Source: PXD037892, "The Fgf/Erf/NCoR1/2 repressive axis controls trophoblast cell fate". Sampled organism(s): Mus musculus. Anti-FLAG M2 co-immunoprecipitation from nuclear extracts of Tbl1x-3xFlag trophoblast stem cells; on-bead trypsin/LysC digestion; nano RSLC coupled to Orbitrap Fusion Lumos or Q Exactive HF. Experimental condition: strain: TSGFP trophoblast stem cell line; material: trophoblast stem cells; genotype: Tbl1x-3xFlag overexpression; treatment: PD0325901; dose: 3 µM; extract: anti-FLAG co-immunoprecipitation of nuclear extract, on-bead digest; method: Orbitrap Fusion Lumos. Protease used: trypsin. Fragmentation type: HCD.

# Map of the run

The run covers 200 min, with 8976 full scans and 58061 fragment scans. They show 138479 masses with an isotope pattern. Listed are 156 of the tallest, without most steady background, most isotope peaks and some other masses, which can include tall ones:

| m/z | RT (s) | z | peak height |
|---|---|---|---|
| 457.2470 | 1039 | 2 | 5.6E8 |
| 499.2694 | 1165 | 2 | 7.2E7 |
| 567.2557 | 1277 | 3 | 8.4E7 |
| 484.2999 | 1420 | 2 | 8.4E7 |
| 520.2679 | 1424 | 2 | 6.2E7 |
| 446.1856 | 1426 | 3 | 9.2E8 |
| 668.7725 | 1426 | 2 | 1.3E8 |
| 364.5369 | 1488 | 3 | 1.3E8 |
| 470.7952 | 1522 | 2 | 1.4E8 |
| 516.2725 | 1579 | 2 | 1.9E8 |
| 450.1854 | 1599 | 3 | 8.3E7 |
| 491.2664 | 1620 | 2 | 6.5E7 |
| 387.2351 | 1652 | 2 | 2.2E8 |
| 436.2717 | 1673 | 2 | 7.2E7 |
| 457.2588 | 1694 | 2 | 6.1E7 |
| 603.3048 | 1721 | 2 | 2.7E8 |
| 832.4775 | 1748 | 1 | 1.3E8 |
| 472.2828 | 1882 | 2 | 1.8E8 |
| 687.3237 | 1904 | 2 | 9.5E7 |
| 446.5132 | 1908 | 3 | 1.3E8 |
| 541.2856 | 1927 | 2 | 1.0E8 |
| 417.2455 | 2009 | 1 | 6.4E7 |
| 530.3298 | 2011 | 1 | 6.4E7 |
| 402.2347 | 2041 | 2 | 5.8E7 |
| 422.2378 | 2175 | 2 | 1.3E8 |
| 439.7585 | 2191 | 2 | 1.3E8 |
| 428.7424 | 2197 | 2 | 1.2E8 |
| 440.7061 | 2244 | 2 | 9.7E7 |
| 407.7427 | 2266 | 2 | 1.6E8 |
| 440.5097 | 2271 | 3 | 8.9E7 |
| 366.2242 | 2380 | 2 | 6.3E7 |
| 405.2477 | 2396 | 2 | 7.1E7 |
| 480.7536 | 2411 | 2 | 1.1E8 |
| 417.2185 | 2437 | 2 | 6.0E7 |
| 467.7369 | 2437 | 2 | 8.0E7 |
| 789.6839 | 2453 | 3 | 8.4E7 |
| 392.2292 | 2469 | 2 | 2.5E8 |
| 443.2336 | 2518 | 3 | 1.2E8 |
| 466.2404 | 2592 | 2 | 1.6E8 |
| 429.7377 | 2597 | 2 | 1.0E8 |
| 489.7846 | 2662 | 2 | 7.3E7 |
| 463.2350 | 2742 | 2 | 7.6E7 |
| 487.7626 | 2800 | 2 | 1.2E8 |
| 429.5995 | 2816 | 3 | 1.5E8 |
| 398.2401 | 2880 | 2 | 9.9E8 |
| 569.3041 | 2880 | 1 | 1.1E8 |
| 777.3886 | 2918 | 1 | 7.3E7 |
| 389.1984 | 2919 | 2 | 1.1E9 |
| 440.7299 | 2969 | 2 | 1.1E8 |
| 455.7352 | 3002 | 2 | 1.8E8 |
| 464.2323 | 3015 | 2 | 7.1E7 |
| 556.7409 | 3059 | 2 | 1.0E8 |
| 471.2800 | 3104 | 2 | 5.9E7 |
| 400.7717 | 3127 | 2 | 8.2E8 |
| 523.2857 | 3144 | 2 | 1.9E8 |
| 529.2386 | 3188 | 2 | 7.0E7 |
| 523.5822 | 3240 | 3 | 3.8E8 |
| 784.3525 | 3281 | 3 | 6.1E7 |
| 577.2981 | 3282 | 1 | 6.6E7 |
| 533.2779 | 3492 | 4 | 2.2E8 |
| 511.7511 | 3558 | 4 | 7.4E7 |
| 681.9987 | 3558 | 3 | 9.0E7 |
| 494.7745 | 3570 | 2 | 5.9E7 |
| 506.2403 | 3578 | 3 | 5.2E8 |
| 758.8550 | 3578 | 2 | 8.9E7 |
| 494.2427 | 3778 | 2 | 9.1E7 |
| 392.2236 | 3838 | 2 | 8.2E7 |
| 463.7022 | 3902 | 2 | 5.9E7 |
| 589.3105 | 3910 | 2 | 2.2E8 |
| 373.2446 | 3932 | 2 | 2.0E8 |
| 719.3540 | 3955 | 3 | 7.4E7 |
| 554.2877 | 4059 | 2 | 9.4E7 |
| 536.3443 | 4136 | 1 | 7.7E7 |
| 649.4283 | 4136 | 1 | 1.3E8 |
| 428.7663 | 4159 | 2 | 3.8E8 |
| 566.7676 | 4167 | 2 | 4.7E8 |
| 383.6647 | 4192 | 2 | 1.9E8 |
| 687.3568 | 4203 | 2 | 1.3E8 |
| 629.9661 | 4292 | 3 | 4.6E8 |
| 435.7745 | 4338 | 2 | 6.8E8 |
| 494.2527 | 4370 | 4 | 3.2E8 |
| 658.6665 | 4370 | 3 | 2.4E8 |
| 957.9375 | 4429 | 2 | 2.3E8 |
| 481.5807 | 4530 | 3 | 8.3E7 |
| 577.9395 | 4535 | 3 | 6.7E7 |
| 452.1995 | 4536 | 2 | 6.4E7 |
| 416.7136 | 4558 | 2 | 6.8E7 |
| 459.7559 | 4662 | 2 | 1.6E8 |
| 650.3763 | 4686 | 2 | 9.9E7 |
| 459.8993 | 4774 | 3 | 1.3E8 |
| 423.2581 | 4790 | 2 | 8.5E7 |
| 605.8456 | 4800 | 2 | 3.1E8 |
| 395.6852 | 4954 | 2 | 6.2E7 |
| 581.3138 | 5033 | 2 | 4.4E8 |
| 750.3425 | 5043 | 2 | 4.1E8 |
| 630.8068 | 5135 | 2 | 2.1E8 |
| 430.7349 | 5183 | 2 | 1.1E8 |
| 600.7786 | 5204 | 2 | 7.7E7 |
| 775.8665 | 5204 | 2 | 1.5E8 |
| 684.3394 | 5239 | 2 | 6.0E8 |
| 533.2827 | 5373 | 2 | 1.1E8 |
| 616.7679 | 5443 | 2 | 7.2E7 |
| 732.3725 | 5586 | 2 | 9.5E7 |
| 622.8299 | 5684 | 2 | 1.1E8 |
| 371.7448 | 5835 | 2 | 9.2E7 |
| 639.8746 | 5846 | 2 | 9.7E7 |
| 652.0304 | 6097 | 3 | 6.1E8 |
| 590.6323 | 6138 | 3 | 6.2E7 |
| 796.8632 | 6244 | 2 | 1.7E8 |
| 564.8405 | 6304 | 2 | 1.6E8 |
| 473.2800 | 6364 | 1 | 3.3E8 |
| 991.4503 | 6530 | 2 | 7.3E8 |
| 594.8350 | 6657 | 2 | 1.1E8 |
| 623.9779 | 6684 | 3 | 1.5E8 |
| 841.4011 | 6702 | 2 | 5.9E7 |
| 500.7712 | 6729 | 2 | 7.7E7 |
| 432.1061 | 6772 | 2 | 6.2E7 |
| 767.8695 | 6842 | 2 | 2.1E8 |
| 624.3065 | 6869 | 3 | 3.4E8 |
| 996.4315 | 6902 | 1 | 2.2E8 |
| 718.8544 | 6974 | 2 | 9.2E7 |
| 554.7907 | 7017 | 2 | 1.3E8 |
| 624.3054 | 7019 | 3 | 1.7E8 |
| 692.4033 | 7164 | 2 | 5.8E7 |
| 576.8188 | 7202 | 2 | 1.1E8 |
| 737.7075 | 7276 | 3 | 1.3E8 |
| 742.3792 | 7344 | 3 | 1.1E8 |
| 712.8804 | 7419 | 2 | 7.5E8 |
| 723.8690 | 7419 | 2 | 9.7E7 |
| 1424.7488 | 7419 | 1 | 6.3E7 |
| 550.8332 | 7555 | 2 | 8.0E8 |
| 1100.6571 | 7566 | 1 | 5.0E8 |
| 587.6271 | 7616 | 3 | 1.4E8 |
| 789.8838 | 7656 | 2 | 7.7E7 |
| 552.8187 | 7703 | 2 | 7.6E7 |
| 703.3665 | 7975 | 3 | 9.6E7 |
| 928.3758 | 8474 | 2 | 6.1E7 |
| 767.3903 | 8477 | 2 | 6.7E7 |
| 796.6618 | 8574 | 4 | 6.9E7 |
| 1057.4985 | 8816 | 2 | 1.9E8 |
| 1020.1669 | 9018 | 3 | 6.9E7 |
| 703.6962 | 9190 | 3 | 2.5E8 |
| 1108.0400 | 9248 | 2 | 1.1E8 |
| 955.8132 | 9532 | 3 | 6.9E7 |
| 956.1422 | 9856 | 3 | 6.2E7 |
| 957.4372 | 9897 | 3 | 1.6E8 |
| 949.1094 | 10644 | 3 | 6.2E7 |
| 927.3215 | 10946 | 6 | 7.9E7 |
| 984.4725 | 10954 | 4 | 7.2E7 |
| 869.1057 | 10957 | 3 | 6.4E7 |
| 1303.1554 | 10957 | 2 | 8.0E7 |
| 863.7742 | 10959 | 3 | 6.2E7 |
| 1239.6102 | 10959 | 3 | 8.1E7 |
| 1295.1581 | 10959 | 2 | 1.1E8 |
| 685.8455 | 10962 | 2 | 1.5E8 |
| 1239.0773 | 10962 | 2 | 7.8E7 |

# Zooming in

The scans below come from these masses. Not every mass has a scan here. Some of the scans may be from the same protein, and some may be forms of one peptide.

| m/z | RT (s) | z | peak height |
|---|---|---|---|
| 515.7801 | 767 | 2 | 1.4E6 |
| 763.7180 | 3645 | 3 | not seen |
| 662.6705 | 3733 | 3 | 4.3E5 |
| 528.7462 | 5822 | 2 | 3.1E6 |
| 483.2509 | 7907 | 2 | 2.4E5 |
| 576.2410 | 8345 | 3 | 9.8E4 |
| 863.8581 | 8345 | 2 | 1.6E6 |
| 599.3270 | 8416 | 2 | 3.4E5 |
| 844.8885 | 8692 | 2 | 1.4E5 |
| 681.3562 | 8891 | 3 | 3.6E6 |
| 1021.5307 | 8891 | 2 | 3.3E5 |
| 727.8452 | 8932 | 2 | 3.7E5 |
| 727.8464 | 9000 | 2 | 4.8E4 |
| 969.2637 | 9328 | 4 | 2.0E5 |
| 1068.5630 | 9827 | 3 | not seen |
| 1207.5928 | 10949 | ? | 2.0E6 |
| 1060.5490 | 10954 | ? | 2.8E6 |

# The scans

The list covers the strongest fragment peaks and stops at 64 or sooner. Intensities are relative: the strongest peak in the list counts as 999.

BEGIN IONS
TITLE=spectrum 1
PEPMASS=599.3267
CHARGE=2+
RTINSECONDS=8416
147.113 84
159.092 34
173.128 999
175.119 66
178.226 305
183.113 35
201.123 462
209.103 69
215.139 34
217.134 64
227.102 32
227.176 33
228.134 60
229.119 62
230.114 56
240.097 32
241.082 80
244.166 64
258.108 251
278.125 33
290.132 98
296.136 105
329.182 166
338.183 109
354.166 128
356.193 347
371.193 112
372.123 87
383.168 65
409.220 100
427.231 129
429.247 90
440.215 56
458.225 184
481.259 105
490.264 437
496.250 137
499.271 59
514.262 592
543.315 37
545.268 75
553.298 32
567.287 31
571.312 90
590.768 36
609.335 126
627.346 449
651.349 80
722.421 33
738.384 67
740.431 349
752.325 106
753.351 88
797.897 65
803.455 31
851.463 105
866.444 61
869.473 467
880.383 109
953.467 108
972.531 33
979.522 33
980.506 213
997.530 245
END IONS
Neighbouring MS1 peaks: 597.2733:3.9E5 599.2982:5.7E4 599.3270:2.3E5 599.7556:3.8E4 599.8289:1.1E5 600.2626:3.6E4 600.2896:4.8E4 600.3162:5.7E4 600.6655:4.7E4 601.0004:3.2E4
Best candidate: SLQELLSAHSL
Confidence: 99%
Next best: -
Peak annotations: {"173.128": "a2", "183.113": "b2-H2O", "201.123": "b2", "209.103": "int AH", "227.176": "int LL", "230.114": "int QE-CO", "240.097": "int QE-H2O", "258.108": "int QE", "278.125": "int SAH-H2O", "296.136": "int SAH", "329.182": "b3", "338.183": "y3-H2O", "356.193": "y3", "371.193": "int LQE", "383.168": "int SAHS", "409.220": "y4-H2O", "427.231": "y4", "440.215": "b4-H2O", "458.225": "b4", "481.259": "b9-H2O(2+)", "490.264": "b9(2+)", "496.250": "y5-H2O", "499.271": "y9(2+)", "514.262": "y5", "543.315": "a5", "553.298": "b5-H2O", "571.312": "b5", "609.335": "y6-H2O", "627.346": "y6", "722.421": "y7-H2O", "740.431": "y7", "851.463": "y8-H2O", "869.473": "y8", "979.522": "b9", "980.506": "y9-NH3", "997.530": "y9"}

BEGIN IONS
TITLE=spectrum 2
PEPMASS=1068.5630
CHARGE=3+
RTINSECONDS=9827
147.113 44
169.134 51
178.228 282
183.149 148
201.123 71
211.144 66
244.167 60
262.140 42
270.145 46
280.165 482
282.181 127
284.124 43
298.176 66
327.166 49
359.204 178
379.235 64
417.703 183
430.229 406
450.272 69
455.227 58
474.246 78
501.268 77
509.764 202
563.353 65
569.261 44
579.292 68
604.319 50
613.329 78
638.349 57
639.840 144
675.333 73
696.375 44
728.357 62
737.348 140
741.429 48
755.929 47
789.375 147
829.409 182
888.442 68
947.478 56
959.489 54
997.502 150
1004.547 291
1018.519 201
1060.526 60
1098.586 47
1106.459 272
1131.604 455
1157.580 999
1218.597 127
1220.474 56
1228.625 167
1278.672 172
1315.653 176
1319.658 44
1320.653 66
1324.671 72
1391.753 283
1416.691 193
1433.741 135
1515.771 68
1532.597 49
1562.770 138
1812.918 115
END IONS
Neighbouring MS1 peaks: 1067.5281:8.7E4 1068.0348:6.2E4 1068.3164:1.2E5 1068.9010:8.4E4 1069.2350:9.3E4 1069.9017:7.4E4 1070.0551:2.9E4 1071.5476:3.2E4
Best candidate: IFPPESSAPAPLALPLSVTSAPTAVNSSAPADK
Confidence: 99%
Next best: -
Peak annotations: {"147.113": "y1", "183.149": "int PL-CO", "201.123": "int LS", "211.144": "int PL", "262.140": "y2", "270.145": "int APT", "280.165": "int PLS-H2O", "282.181": "int APL", "284.124": "int PAD", "298.176": "int PLS", "327.166": "int SAPA", "379.235": "int PAPL", "430.229": "y4", "450.272": "int PAPLA", "501.268": "y5", "563.353": "int PAPLAL", "579.292": "y12(2+)", "675.333": "y7", "789.375": "y8", "829.409": "b8", "888.442": "y9", "959.489": "y10", "997.502": "b10", "1060.526": "y11", "1157.580": "y12", "1228.625": "y13", "1278.672": "b13", "1315.653": "y14", "1391.753": "b14", "1416.691": "y15", "1515.771": "y16", "1812.918": "y19"}

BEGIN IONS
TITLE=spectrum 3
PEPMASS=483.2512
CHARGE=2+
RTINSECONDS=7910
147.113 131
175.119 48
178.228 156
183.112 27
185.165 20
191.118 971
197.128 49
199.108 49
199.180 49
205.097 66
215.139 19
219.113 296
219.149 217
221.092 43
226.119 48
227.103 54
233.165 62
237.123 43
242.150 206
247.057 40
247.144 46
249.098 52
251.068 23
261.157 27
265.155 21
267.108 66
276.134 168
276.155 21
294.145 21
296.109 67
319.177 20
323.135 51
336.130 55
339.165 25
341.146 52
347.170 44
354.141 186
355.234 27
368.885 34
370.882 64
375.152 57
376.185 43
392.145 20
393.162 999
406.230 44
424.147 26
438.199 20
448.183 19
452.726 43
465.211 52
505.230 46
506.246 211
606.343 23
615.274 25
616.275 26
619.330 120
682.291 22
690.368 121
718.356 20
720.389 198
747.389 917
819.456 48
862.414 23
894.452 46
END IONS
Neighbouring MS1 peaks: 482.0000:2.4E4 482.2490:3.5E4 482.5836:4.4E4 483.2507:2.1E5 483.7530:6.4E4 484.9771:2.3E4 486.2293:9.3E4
Best candidate: AFGALLPC[Methylthio]K
Confidence: 99%
Next best: -
Peak annotations: {"147.113": "y1", "191.118": "a2", "205.097": "int FG", "219.113": "b2", "242.150": "int GAL", "247.057": "int PC[Methylthio]", "276.134": "b3", "296.109": "y2", "319.177": "a4", "347.170": "b4", "355.234": "int GALL", "375.152": "y3-H2O", "393.162": "y3", "506.246": "y4", "619.330": "y5", "690.368": "y6", "747.389": "y7", "894.452": "y8"}

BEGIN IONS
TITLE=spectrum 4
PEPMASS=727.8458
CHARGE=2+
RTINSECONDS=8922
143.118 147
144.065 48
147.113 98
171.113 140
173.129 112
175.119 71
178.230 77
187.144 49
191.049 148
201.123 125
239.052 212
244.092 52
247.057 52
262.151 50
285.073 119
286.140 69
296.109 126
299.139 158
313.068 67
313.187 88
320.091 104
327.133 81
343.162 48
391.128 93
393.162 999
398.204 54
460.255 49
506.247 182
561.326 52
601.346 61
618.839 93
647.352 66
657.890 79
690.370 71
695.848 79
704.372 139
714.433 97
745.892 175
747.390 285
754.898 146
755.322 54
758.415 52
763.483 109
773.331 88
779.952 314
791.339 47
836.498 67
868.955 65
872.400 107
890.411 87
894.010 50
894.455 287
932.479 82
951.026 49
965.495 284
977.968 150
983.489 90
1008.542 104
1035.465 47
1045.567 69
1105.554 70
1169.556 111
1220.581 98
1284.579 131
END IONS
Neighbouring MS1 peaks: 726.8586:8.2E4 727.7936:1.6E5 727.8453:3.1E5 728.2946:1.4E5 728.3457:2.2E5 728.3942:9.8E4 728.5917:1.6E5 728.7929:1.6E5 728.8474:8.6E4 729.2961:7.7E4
Compared with scan 3, the neutral mass is about 489.19 Da heavier. Recurring here: scan 3's y1, y2, y3, y4, y6, y7 and y8.
Best candidate: VADGM[Oxidation]AFGALLPC[Methylthio]K
Confidence: 99%
Next best: -
Peak annotations: {"143.118": "a2", "147.113": "y1", "171.113": "b2", "244.092": "int ADG", "286.140": "b3", "296.109": "y2", "320.091": "int DGM[Oxidation]", "343.162": "b4", "391.128": "int ADGM[Oxidation]", "393.162": "y3", "506.247": "y4", "690.370": "y6", "695.848": "parent-CH4SO(2+)", "747.390": "y7", "894.455": "y8", "965.495": "y9", "1105.554": "y11-CH4SO", "1169.556": "y11", "1220.581": "y12-CH4SO", "1284.579": "y12"}

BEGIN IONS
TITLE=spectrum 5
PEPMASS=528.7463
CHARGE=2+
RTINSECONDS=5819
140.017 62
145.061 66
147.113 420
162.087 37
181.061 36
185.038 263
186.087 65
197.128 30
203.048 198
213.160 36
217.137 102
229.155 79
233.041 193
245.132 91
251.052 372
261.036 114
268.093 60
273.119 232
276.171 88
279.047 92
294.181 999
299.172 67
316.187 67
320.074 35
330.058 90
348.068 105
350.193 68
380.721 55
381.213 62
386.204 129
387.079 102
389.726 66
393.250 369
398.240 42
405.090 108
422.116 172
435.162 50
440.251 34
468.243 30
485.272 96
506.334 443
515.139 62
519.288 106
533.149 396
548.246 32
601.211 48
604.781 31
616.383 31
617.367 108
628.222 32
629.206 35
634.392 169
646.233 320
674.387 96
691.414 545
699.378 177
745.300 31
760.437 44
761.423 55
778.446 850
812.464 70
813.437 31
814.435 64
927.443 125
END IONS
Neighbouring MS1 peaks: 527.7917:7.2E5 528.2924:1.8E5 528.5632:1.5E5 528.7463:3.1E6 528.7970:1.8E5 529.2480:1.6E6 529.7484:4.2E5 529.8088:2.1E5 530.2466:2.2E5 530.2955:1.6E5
Best candidate: EC[Methylthio]SGQLVFK
Confidence: 99%
Next best: -
Peak annotations: {"145.061": "int SG", "147.113": "y1", "186.087": "int GQ", "213.160": "int LV", "251.052": "a2", "261.036": "b2-H2O", "273.119": "int SGQ", "276.171": "y2-H2O", "279.047": "b2", "294.181": "y2", "299.172": "int GQL", "348.068": "b3-H2O", "380.721": "y7-H2O(2+)", "381.213": "y7-NH3(2+)", "386.204": "int SGQL", "389.726": "y7(2+)", "393.250": "y3", "398.240": "int GQLV", "405.090": "b4-H2O", "422.116": "int C[Methylthio]SGQ", "506.334": "y4", "533.149": "b5-H2O", "617.367": "y5-NH3", "634.392": "y5", "646.233": "b6-H2O", "674.387": "y6-NH3", "691.414": "y6", "745.300": "b7-H2O", "760.437": "y7-H2O", "761.423": "y7-NH3", "778.446": "y7", "927.443": "y8"}

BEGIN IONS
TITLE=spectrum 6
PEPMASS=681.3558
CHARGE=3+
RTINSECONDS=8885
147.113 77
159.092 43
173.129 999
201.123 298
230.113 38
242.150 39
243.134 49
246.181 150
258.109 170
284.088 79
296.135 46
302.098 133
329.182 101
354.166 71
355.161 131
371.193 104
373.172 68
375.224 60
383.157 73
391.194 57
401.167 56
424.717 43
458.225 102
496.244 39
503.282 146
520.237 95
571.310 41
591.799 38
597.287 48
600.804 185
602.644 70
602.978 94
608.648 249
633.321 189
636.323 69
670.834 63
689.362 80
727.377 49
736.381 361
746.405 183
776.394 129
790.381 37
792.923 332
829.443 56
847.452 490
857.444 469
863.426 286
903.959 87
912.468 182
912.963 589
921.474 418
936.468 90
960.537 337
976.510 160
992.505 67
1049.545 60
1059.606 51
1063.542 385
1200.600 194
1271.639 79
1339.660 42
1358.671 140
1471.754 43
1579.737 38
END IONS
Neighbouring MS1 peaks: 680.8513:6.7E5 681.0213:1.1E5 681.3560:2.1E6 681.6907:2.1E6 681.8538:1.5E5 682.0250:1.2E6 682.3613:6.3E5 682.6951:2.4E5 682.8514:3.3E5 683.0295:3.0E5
Against scan 1, the neutral mass is about 844.41 Da heavier. Shared peaks include that scan's b2, b3, b4 and b5. Moved by the same mass, divided by the ion's charge: scan 1's y3 to 1200.600 (y11 here), y4 to 1271.639 (y12 here), y5 to 1358.671 (y13 here), y6 to 1471.754 (y14 here), y9(2+) to 921.474 (y17(2+) here).
Best candidate: SLQELLSAHSLSSWGAEVK
Confidence: 99%
Next best: -
Peak annotations: {"147.113": "y1", "159.092": "imm. W", "173.129": "a2", "201.123": "b2", "230.113": "int QE-CO", "242.150": "int LQ", "243.134": "int EL", "246.181": "y2", "258.109": "int QE", "296.135": "int SAH", "329.182": "b3", "371.193": "int LQE", "375.224": "y3", "458.225": "b4", "503.282": "y5", "571.310": "b5", "591.799": "y11-H2O(2+)", "600.804": "y11(2+)", "636.323": "y12(2+)", "670.834": "y13-H2O(2+)", "689.362": "y6", "727.377": "y14-H2O(2+)", "736.381": "y14(2+)", "776.394": "y7", "792.923": "y15(2+)", "857.444": "y16(2+)", "863.426": "y8", "912.468": "y17-H2O(2+)", "912.963": "y17-NH3(2+)", "921.474": "y17(2+)", "976.510": "y9", "1063.542": "y10", "1200.600": "y11", "1271.639": "y12", "1358.671": "y13", "1471.754": "y14"}
Further peaks fit a co-eluting peptide: EGDVLTLLESER (2+), giving b3 302.098, y3 391.194, b4 401.167, y4 520.237, y5 633.321, y6 746.405, y7 847.452, y8 960.537, y9 1059.606

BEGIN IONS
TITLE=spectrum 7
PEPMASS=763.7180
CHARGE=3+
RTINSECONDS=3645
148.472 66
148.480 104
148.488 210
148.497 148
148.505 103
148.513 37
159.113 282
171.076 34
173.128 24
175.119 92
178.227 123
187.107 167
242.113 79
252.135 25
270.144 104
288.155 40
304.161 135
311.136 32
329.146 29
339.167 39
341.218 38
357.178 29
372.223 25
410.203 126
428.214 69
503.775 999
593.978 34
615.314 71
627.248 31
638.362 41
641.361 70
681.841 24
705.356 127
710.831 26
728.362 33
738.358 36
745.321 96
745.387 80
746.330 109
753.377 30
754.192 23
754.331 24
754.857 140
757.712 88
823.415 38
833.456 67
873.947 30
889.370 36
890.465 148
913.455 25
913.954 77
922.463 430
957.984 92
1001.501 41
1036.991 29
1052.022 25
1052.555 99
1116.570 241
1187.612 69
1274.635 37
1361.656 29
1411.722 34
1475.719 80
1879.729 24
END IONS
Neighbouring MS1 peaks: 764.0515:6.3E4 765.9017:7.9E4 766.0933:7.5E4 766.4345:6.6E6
Best candidate: SVTSAPTAVNSSAPADKPLSNM[Oxidation]K
Confidence: 95%
Next best: -
Peak annotations: {"159.113": "a2", "187.107": "b2", "270.144": "b3-H2O", "288.155": "b3", "357.178": "b4-H2O", "428.214": "b5-H2O", "641.361": "y6-CH4SO", "705.356": "y6", "738.358": "y14(2+)", "757.712": "parent-H2O(3+)", "823.415": "y16(2+)", "833.456": "y7", "873.947": "y17(2+)", "890.465": "y18-CH4SO(2+)", "913.455": "y18-H2O(2+)", "913.954": "y18-NH3(2+)", "922.463": "y18(2+)", "957.984": "y19(2+)", "1001.501": "y20(2+)", "1052.022": "y21(2+)", "1116.570": "y10", "1187.612": "y11", "1274.635": "y12", "1361.656": "y13", "1411.722": "y14-CH4SO", "1475.719": "y14"}

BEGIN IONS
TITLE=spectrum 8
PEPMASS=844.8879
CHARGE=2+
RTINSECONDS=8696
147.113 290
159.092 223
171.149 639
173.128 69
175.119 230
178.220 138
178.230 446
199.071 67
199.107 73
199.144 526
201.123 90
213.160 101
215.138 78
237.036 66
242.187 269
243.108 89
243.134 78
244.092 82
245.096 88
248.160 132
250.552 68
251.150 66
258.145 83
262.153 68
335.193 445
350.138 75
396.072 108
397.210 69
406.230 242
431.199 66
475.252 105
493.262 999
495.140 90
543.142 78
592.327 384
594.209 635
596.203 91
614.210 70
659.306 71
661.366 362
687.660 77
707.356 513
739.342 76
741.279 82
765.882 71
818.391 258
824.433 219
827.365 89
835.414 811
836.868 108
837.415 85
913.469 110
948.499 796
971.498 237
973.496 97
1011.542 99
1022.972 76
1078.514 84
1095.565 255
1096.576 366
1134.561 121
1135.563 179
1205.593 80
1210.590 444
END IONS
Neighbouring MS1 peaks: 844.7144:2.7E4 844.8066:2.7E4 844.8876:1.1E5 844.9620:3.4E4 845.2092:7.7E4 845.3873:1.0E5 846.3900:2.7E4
Best candidate: VVC[Trioxidation]EDFLQDVSASTK
Confidence: 90%
Next best: -
Peak annotations: {"147.113": "y1", "171.149": "a2", "199.144": "b2", "244.092": "int QD", "248.160": "y2", "258.145": "int VSA", "335.193": "y3", "350.138": "b3", "396.072": "int C[Trioxidation]ED", "406.230": "y4", "475.252": "y5-H2O", "493.262": "y5", "495.140": "int VC[Trioxidation]ED", "543.142": "int C[Trioxidation]EDF", "592.327": "y6", "594.209": "b5", "707.356": "y7", "741.279": "b6", "818.391": "y8-NH3", "835.414": "y8", "948.499": "y9", "1095.565": "y10", "1210.590": "y11"}

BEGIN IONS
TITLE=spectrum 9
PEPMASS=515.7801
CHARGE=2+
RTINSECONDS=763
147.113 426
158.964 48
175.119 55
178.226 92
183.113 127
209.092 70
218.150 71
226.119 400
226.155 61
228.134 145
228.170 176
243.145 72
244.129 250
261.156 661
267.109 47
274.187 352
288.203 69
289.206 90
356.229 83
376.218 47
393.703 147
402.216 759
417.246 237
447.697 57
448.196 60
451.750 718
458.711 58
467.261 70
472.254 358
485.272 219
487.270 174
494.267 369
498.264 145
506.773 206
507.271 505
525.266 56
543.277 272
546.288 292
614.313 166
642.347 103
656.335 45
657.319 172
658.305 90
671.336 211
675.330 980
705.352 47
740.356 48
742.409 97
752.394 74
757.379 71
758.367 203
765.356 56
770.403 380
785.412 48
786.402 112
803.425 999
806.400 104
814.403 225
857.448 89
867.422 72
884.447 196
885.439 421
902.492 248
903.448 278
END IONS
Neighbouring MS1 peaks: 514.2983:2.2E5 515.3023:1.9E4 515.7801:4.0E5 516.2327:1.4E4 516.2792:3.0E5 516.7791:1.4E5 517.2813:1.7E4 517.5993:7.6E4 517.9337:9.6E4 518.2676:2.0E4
Best candidate: GAVKEEGVNK
Confidence: 99%
Next best: -
Peak annotations: {"147.113": "y1", "228.134": "b3", "228.170": "int VK", "243.145": "y2-H2O", "244.129": "y2-NH3", "261.156": "y2", "356.229": "b4", "393.703": "y7-NH3(2+)", "402.216": "y7(2+)", "417.246": "y4", "451.750": "y8(2+)", "467.261": "b5-H2O", "485.272": "b5", "487.270": "y9(2+)", "506.773": "parent-H2O(2+)", "507.271": "parent-NH3(2+)", "546.288": "y5", "614.313": "b6", "657.319": "y6-H2O", "658.305": "y6-NH3", "671.336": "b7", "675.330": "y6", "742.409": "a8", "752.394": "b8-H2O", "770.403": "b8", "785.412": "y7-H2O", "786.402": "y7-NH3", "803.425": "y7", "867.422": "b9-NH3", "884.447": "b9", "902.492": "y8"}

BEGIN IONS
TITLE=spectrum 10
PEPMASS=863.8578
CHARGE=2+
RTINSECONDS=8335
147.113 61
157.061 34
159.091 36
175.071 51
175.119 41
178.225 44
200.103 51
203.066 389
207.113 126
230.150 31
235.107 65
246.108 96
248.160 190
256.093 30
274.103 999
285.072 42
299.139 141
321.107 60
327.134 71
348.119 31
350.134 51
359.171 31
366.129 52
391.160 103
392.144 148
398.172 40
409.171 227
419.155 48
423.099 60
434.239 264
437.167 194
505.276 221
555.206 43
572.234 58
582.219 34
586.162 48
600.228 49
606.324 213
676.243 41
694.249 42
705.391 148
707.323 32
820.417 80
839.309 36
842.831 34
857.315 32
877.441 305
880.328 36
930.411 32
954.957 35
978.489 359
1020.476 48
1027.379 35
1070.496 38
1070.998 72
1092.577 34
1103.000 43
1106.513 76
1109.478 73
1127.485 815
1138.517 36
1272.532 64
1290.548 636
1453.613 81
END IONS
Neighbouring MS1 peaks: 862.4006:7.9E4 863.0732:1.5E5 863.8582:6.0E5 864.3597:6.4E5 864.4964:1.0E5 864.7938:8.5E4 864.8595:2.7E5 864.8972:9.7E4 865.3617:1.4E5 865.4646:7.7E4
Best candidate: SDAYYC[Methylthio]TGDVTAWTK
Confidence: 99%
Next best: -
Peak annotations: {"147.113": "y1", "159.091": "imm. W", "175.071": "a2", "203.066": "b2", "207.113": "int AY-CO", "230.150": "y2-H2O", "235.107": "int AY", "246.108": "a3", "248.160": "y2", "256.093": "b3-H2O", "274.103": "b3", "299.139": "int YY-CO", "327.134": "int YY", "350.134": "int DAY", "359.171": "int TAW", "398.172": "int AYY", "409.171": "a4", "419.155": "b4-H2O", "423.099": "int C[Methylthio]TGD", "434.239": "y3", "437.167": "b4", "505.276": "y4", "572.234": "a5", "582.219": "b5-H2O", "600.228": "b5", "606.324": "y5", "705.391": "y6", "820.417": "y7", "877.441": "y8", "978.489": "y9", "1109.478": "y10-H2O", "1127.485": "y10", "1272.532": "y11-H2O", "1290.548": "y11", "1453.613": "y12"}

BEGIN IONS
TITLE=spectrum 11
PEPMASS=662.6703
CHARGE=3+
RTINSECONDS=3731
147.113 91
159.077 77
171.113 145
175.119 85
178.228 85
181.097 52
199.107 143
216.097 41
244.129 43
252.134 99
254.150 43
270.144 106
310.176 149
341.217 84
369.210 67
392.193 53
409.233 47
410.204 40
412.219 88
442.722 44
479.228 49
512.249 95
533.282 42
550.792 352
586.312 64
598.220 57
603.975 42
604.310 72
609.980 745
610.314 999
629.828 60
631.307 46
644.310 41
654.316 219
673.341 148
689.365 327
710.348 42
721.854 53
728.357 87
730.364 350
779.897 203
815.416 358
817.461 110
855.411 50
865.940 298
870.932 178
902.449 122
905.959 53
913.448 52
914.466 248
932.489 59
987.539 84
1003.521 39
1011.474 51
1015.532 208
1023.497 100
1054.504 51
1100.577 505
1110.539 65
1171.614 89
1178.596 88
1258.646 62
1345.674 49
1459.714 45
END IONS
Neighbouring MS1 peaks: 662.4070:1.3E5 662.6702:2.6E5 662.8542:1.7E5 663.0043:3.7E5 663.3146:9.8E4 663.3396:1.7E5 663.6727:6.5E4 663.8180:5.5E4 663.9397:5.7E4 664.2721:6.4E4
Best candidate: SAPTAVNSSAPADKPLSNMK
Confidence: 99%
Next best: -
Peak annotations: {"147.113": "y1", "159.077": "b2", "171.113": "int AV", "181.097": "int PT-H2O", "199.107": "int PT", "244.129": "int DK", "252.134": "int APT-H2O", "270.144": "int APT", "369.210": "int PTAV", "392.193": "y3", "409.233": "y7(2+)", "410.204": "b5-H2O", "412.219": "int PADK", "479.228": "y4", "550.792": "y10(2+)", "586.312": "y11(2+)", "609.980": "y18(3+)", "610.314": "y18(3+)+i", "629.828": "y12(2+)", "673.341": "y13(2+)", "689.365": "y6", "710.348": "b8-H2O", "721.854": "y14-NH3(2+)", "728.357": "b8", "730.364": "y14(2+)", "779.897": "y15(2+)", "815.416": "y16(2+)", "817.461": "y7", "865.940": "y17(2+)", "905.959": "y18-NH3(2+)", "914.466": "y18(2+)", "932.489": "y8", "1003.521": "y9", "1100.577": "y10", "1171.614": "y11", "1258.646": "y12", "1345.674": "y13", "1459.714": "y14"}

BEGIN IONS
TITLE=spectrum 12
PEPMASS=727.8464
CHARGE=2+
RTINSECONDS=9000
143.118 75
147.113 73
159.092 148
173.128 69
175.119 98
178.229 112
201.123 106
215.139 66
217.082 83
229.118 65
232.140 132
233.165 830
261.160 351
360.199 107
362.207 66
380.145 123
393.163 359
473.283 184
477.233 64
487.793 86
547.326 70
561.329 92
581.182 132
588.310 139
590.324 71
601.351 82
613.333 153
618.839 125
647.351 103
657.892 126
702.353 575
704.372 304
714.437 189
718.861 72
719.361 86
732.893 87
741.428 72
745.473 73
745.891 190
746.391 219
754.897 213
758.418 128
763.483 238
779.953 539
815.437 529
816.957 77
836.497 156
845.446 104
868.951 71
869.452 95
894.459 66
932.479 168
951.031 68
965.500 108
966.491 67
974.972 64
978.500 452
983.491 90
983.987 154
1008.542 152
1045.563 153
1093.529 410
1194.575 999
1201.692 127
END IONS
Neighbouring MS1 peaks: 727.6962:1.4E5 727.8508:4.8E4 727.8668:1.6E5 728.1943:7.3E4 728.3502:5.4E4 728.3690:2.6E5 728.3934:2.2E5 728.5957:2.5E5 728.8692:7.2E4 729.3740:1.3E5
Same precursor as scan 4. Shared peaks include scan 4's y1, y3, y8 and y9.
Best candidate: VADGM[Oxidation]AFGALLPC[Methylthio]K
Confidence: 90%
Next best: -
Peak annotations: {"143.118": "a2", "147.113": "y1", "393.163": "y3", "894.459": "y8", "965.500": "y9"}
Further peaks fit a co-eluting peptide: FLTDYLNDLQGR (2+), giving y1 175.119, y2 232.140, b2 261.160, y3 360.199, b3 362.207, y4 473.283, b4 477.233, y5 588.310, y6 702.353, y7 815.437, y8 978.500, y9 1093.529, y10 1194.575

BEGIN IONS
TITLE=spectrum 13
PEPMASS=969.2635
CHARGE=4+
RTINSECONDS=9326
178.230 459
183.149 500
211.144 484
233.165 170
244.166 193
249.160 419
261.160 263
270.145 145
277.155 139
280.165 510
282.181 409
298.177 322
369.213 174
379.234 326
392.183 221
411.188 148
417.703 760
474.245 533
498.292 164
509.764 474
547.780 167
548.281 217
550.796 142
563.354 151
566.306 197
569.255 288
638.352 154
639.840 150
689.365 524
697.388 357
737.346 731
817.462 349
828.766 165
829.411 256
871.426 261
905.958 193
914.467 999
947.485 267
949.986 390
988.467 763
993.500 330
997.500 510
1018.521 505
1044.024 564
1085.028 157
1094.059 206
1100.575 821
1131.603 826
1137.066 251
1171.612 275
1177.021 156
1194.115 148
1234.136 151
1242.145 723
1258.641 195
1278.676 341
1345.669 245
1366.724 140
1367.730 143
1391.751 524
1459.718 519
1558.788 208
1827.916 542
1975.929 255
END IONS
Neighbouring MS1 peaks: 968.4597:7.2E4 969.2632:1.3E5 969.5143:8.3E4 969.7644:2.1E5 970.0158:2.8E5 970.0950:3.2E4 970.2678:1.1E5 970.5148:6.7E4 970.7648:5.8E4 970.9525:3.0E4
Compared with scan 2, this peptide measures about 670.36 Da heavier. Shared peaks include that scan's b8, b10, b13 and b14. Moved by the same mass: scan 2's y1 to 817.462 (y7 here), y4 to 1100.575 (y10 here), y5 to 1171.612 (y11 here), y7 to 1345.669 (y13 here), y8 to 1459.718 (y14 here).
Best candidate: IFPPESSAPAPLALPLSVTSAPTAVNSSAPADKPLSNMK
Confidence: 90%
Next best: -
Peak annotations: {"183.149": "int PL-CO", "211.144": "int PL", "233.165": "a2", "261.160": "b2", "270.145": "int APT", "280.165": "int PLS-H2O", "282.181": "int APL", "298.177": "int PLS", "369.213": "int PTAV", "379.234": "int PAPL", "411.188": "int PPES", "498.292": "int PLSVT", "550.796": "y10(2+)", "563.354": "int PAPLAL", "569.255": "int PPESSA", "689.365": "y6", "817.462": "y7", "829.411": "b8", "905.958": "y18-NH3(2+)", "914.467": "y18(2+)", "949.986": "y19(2+)", "993.500": "y20(2+)", "997.500": "b10", "1044.024": "y21(2+)", "1100.575": "y10", "1137.066": "y23(2+)", "1171.612": "y11", "1242.145": "y25(2+)", "1258.641": "y12", "1278.676": "b13", "1345.669": "y13", "1391.751": "b14", "1459.718": "y14", "1558.788": "y15", "1827.916": "y18"}

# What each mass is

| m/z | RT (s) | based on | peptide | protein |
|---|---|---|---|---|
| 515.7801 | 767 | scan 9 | GAVKEEGVNK | Parp1 |
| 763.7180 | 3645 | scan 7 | SVTSAPTAVNSSAPADKPLSNM[Oxidation]K | Parp1 |
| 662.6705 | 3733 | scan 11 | SAPTAVNSSAPADKPLSNMK | Parp1 |
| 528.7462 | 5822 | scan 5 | EC[Methylthio]SGQLVFK | Parp1 |
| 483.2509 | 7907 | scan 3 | AFGALLPC[Methylthio]K | Parp1 |
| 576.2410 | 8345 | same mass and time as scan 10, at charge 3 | SDAYYC[Methylthio]TGDVTAWTK | Parp1 |
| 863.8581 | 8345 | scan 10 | SDAYYC[Methylthio]TGDVTAWTK | Parp1 |
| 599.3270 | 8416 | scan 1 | SLQELLSAHSL | Parp1 |
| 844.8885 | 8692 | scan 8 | VVC[Trioxidation]EDFLQDVSASTK | Parp1 |
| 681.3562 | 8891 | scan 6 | SLQELLSAHSLSSWGAEVK | Parp1 |
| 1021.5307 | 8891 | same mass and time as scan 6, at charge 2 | SLQELLSAHSLSSWGAEVK | Parp1 |
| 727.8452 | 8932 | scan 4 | VADGM[Oxidation]AFGALLPC[Methylthio]K | Parp1 |
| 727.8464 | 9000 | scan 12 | VADGM[Oxidation]AFGALLPC[Methylthio]K | Parp1 |
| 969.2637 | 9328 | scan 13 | IFPPESSAPAPLALPLSVTSAPTAVNSSAPADKPLSNMK | Parp1 |
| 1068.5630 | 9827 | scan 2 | IFPPESSAPAPLALPLSVTSAPTAVNSSAPADK | Parp1 |
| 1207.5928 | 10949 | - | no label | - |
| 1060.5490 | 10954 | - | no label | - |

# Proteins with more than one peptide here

- Scans 1, 2, 3, 4, 5, 6, 7, 8, 9, 10, 11, 12 and 13: 12 peptides of Poly [ADP-ribose] polymerase (Parp1, Q921K2). These scans cover residues 284-321, 357-395, 454-487 and 509-518 of its 1014 residues.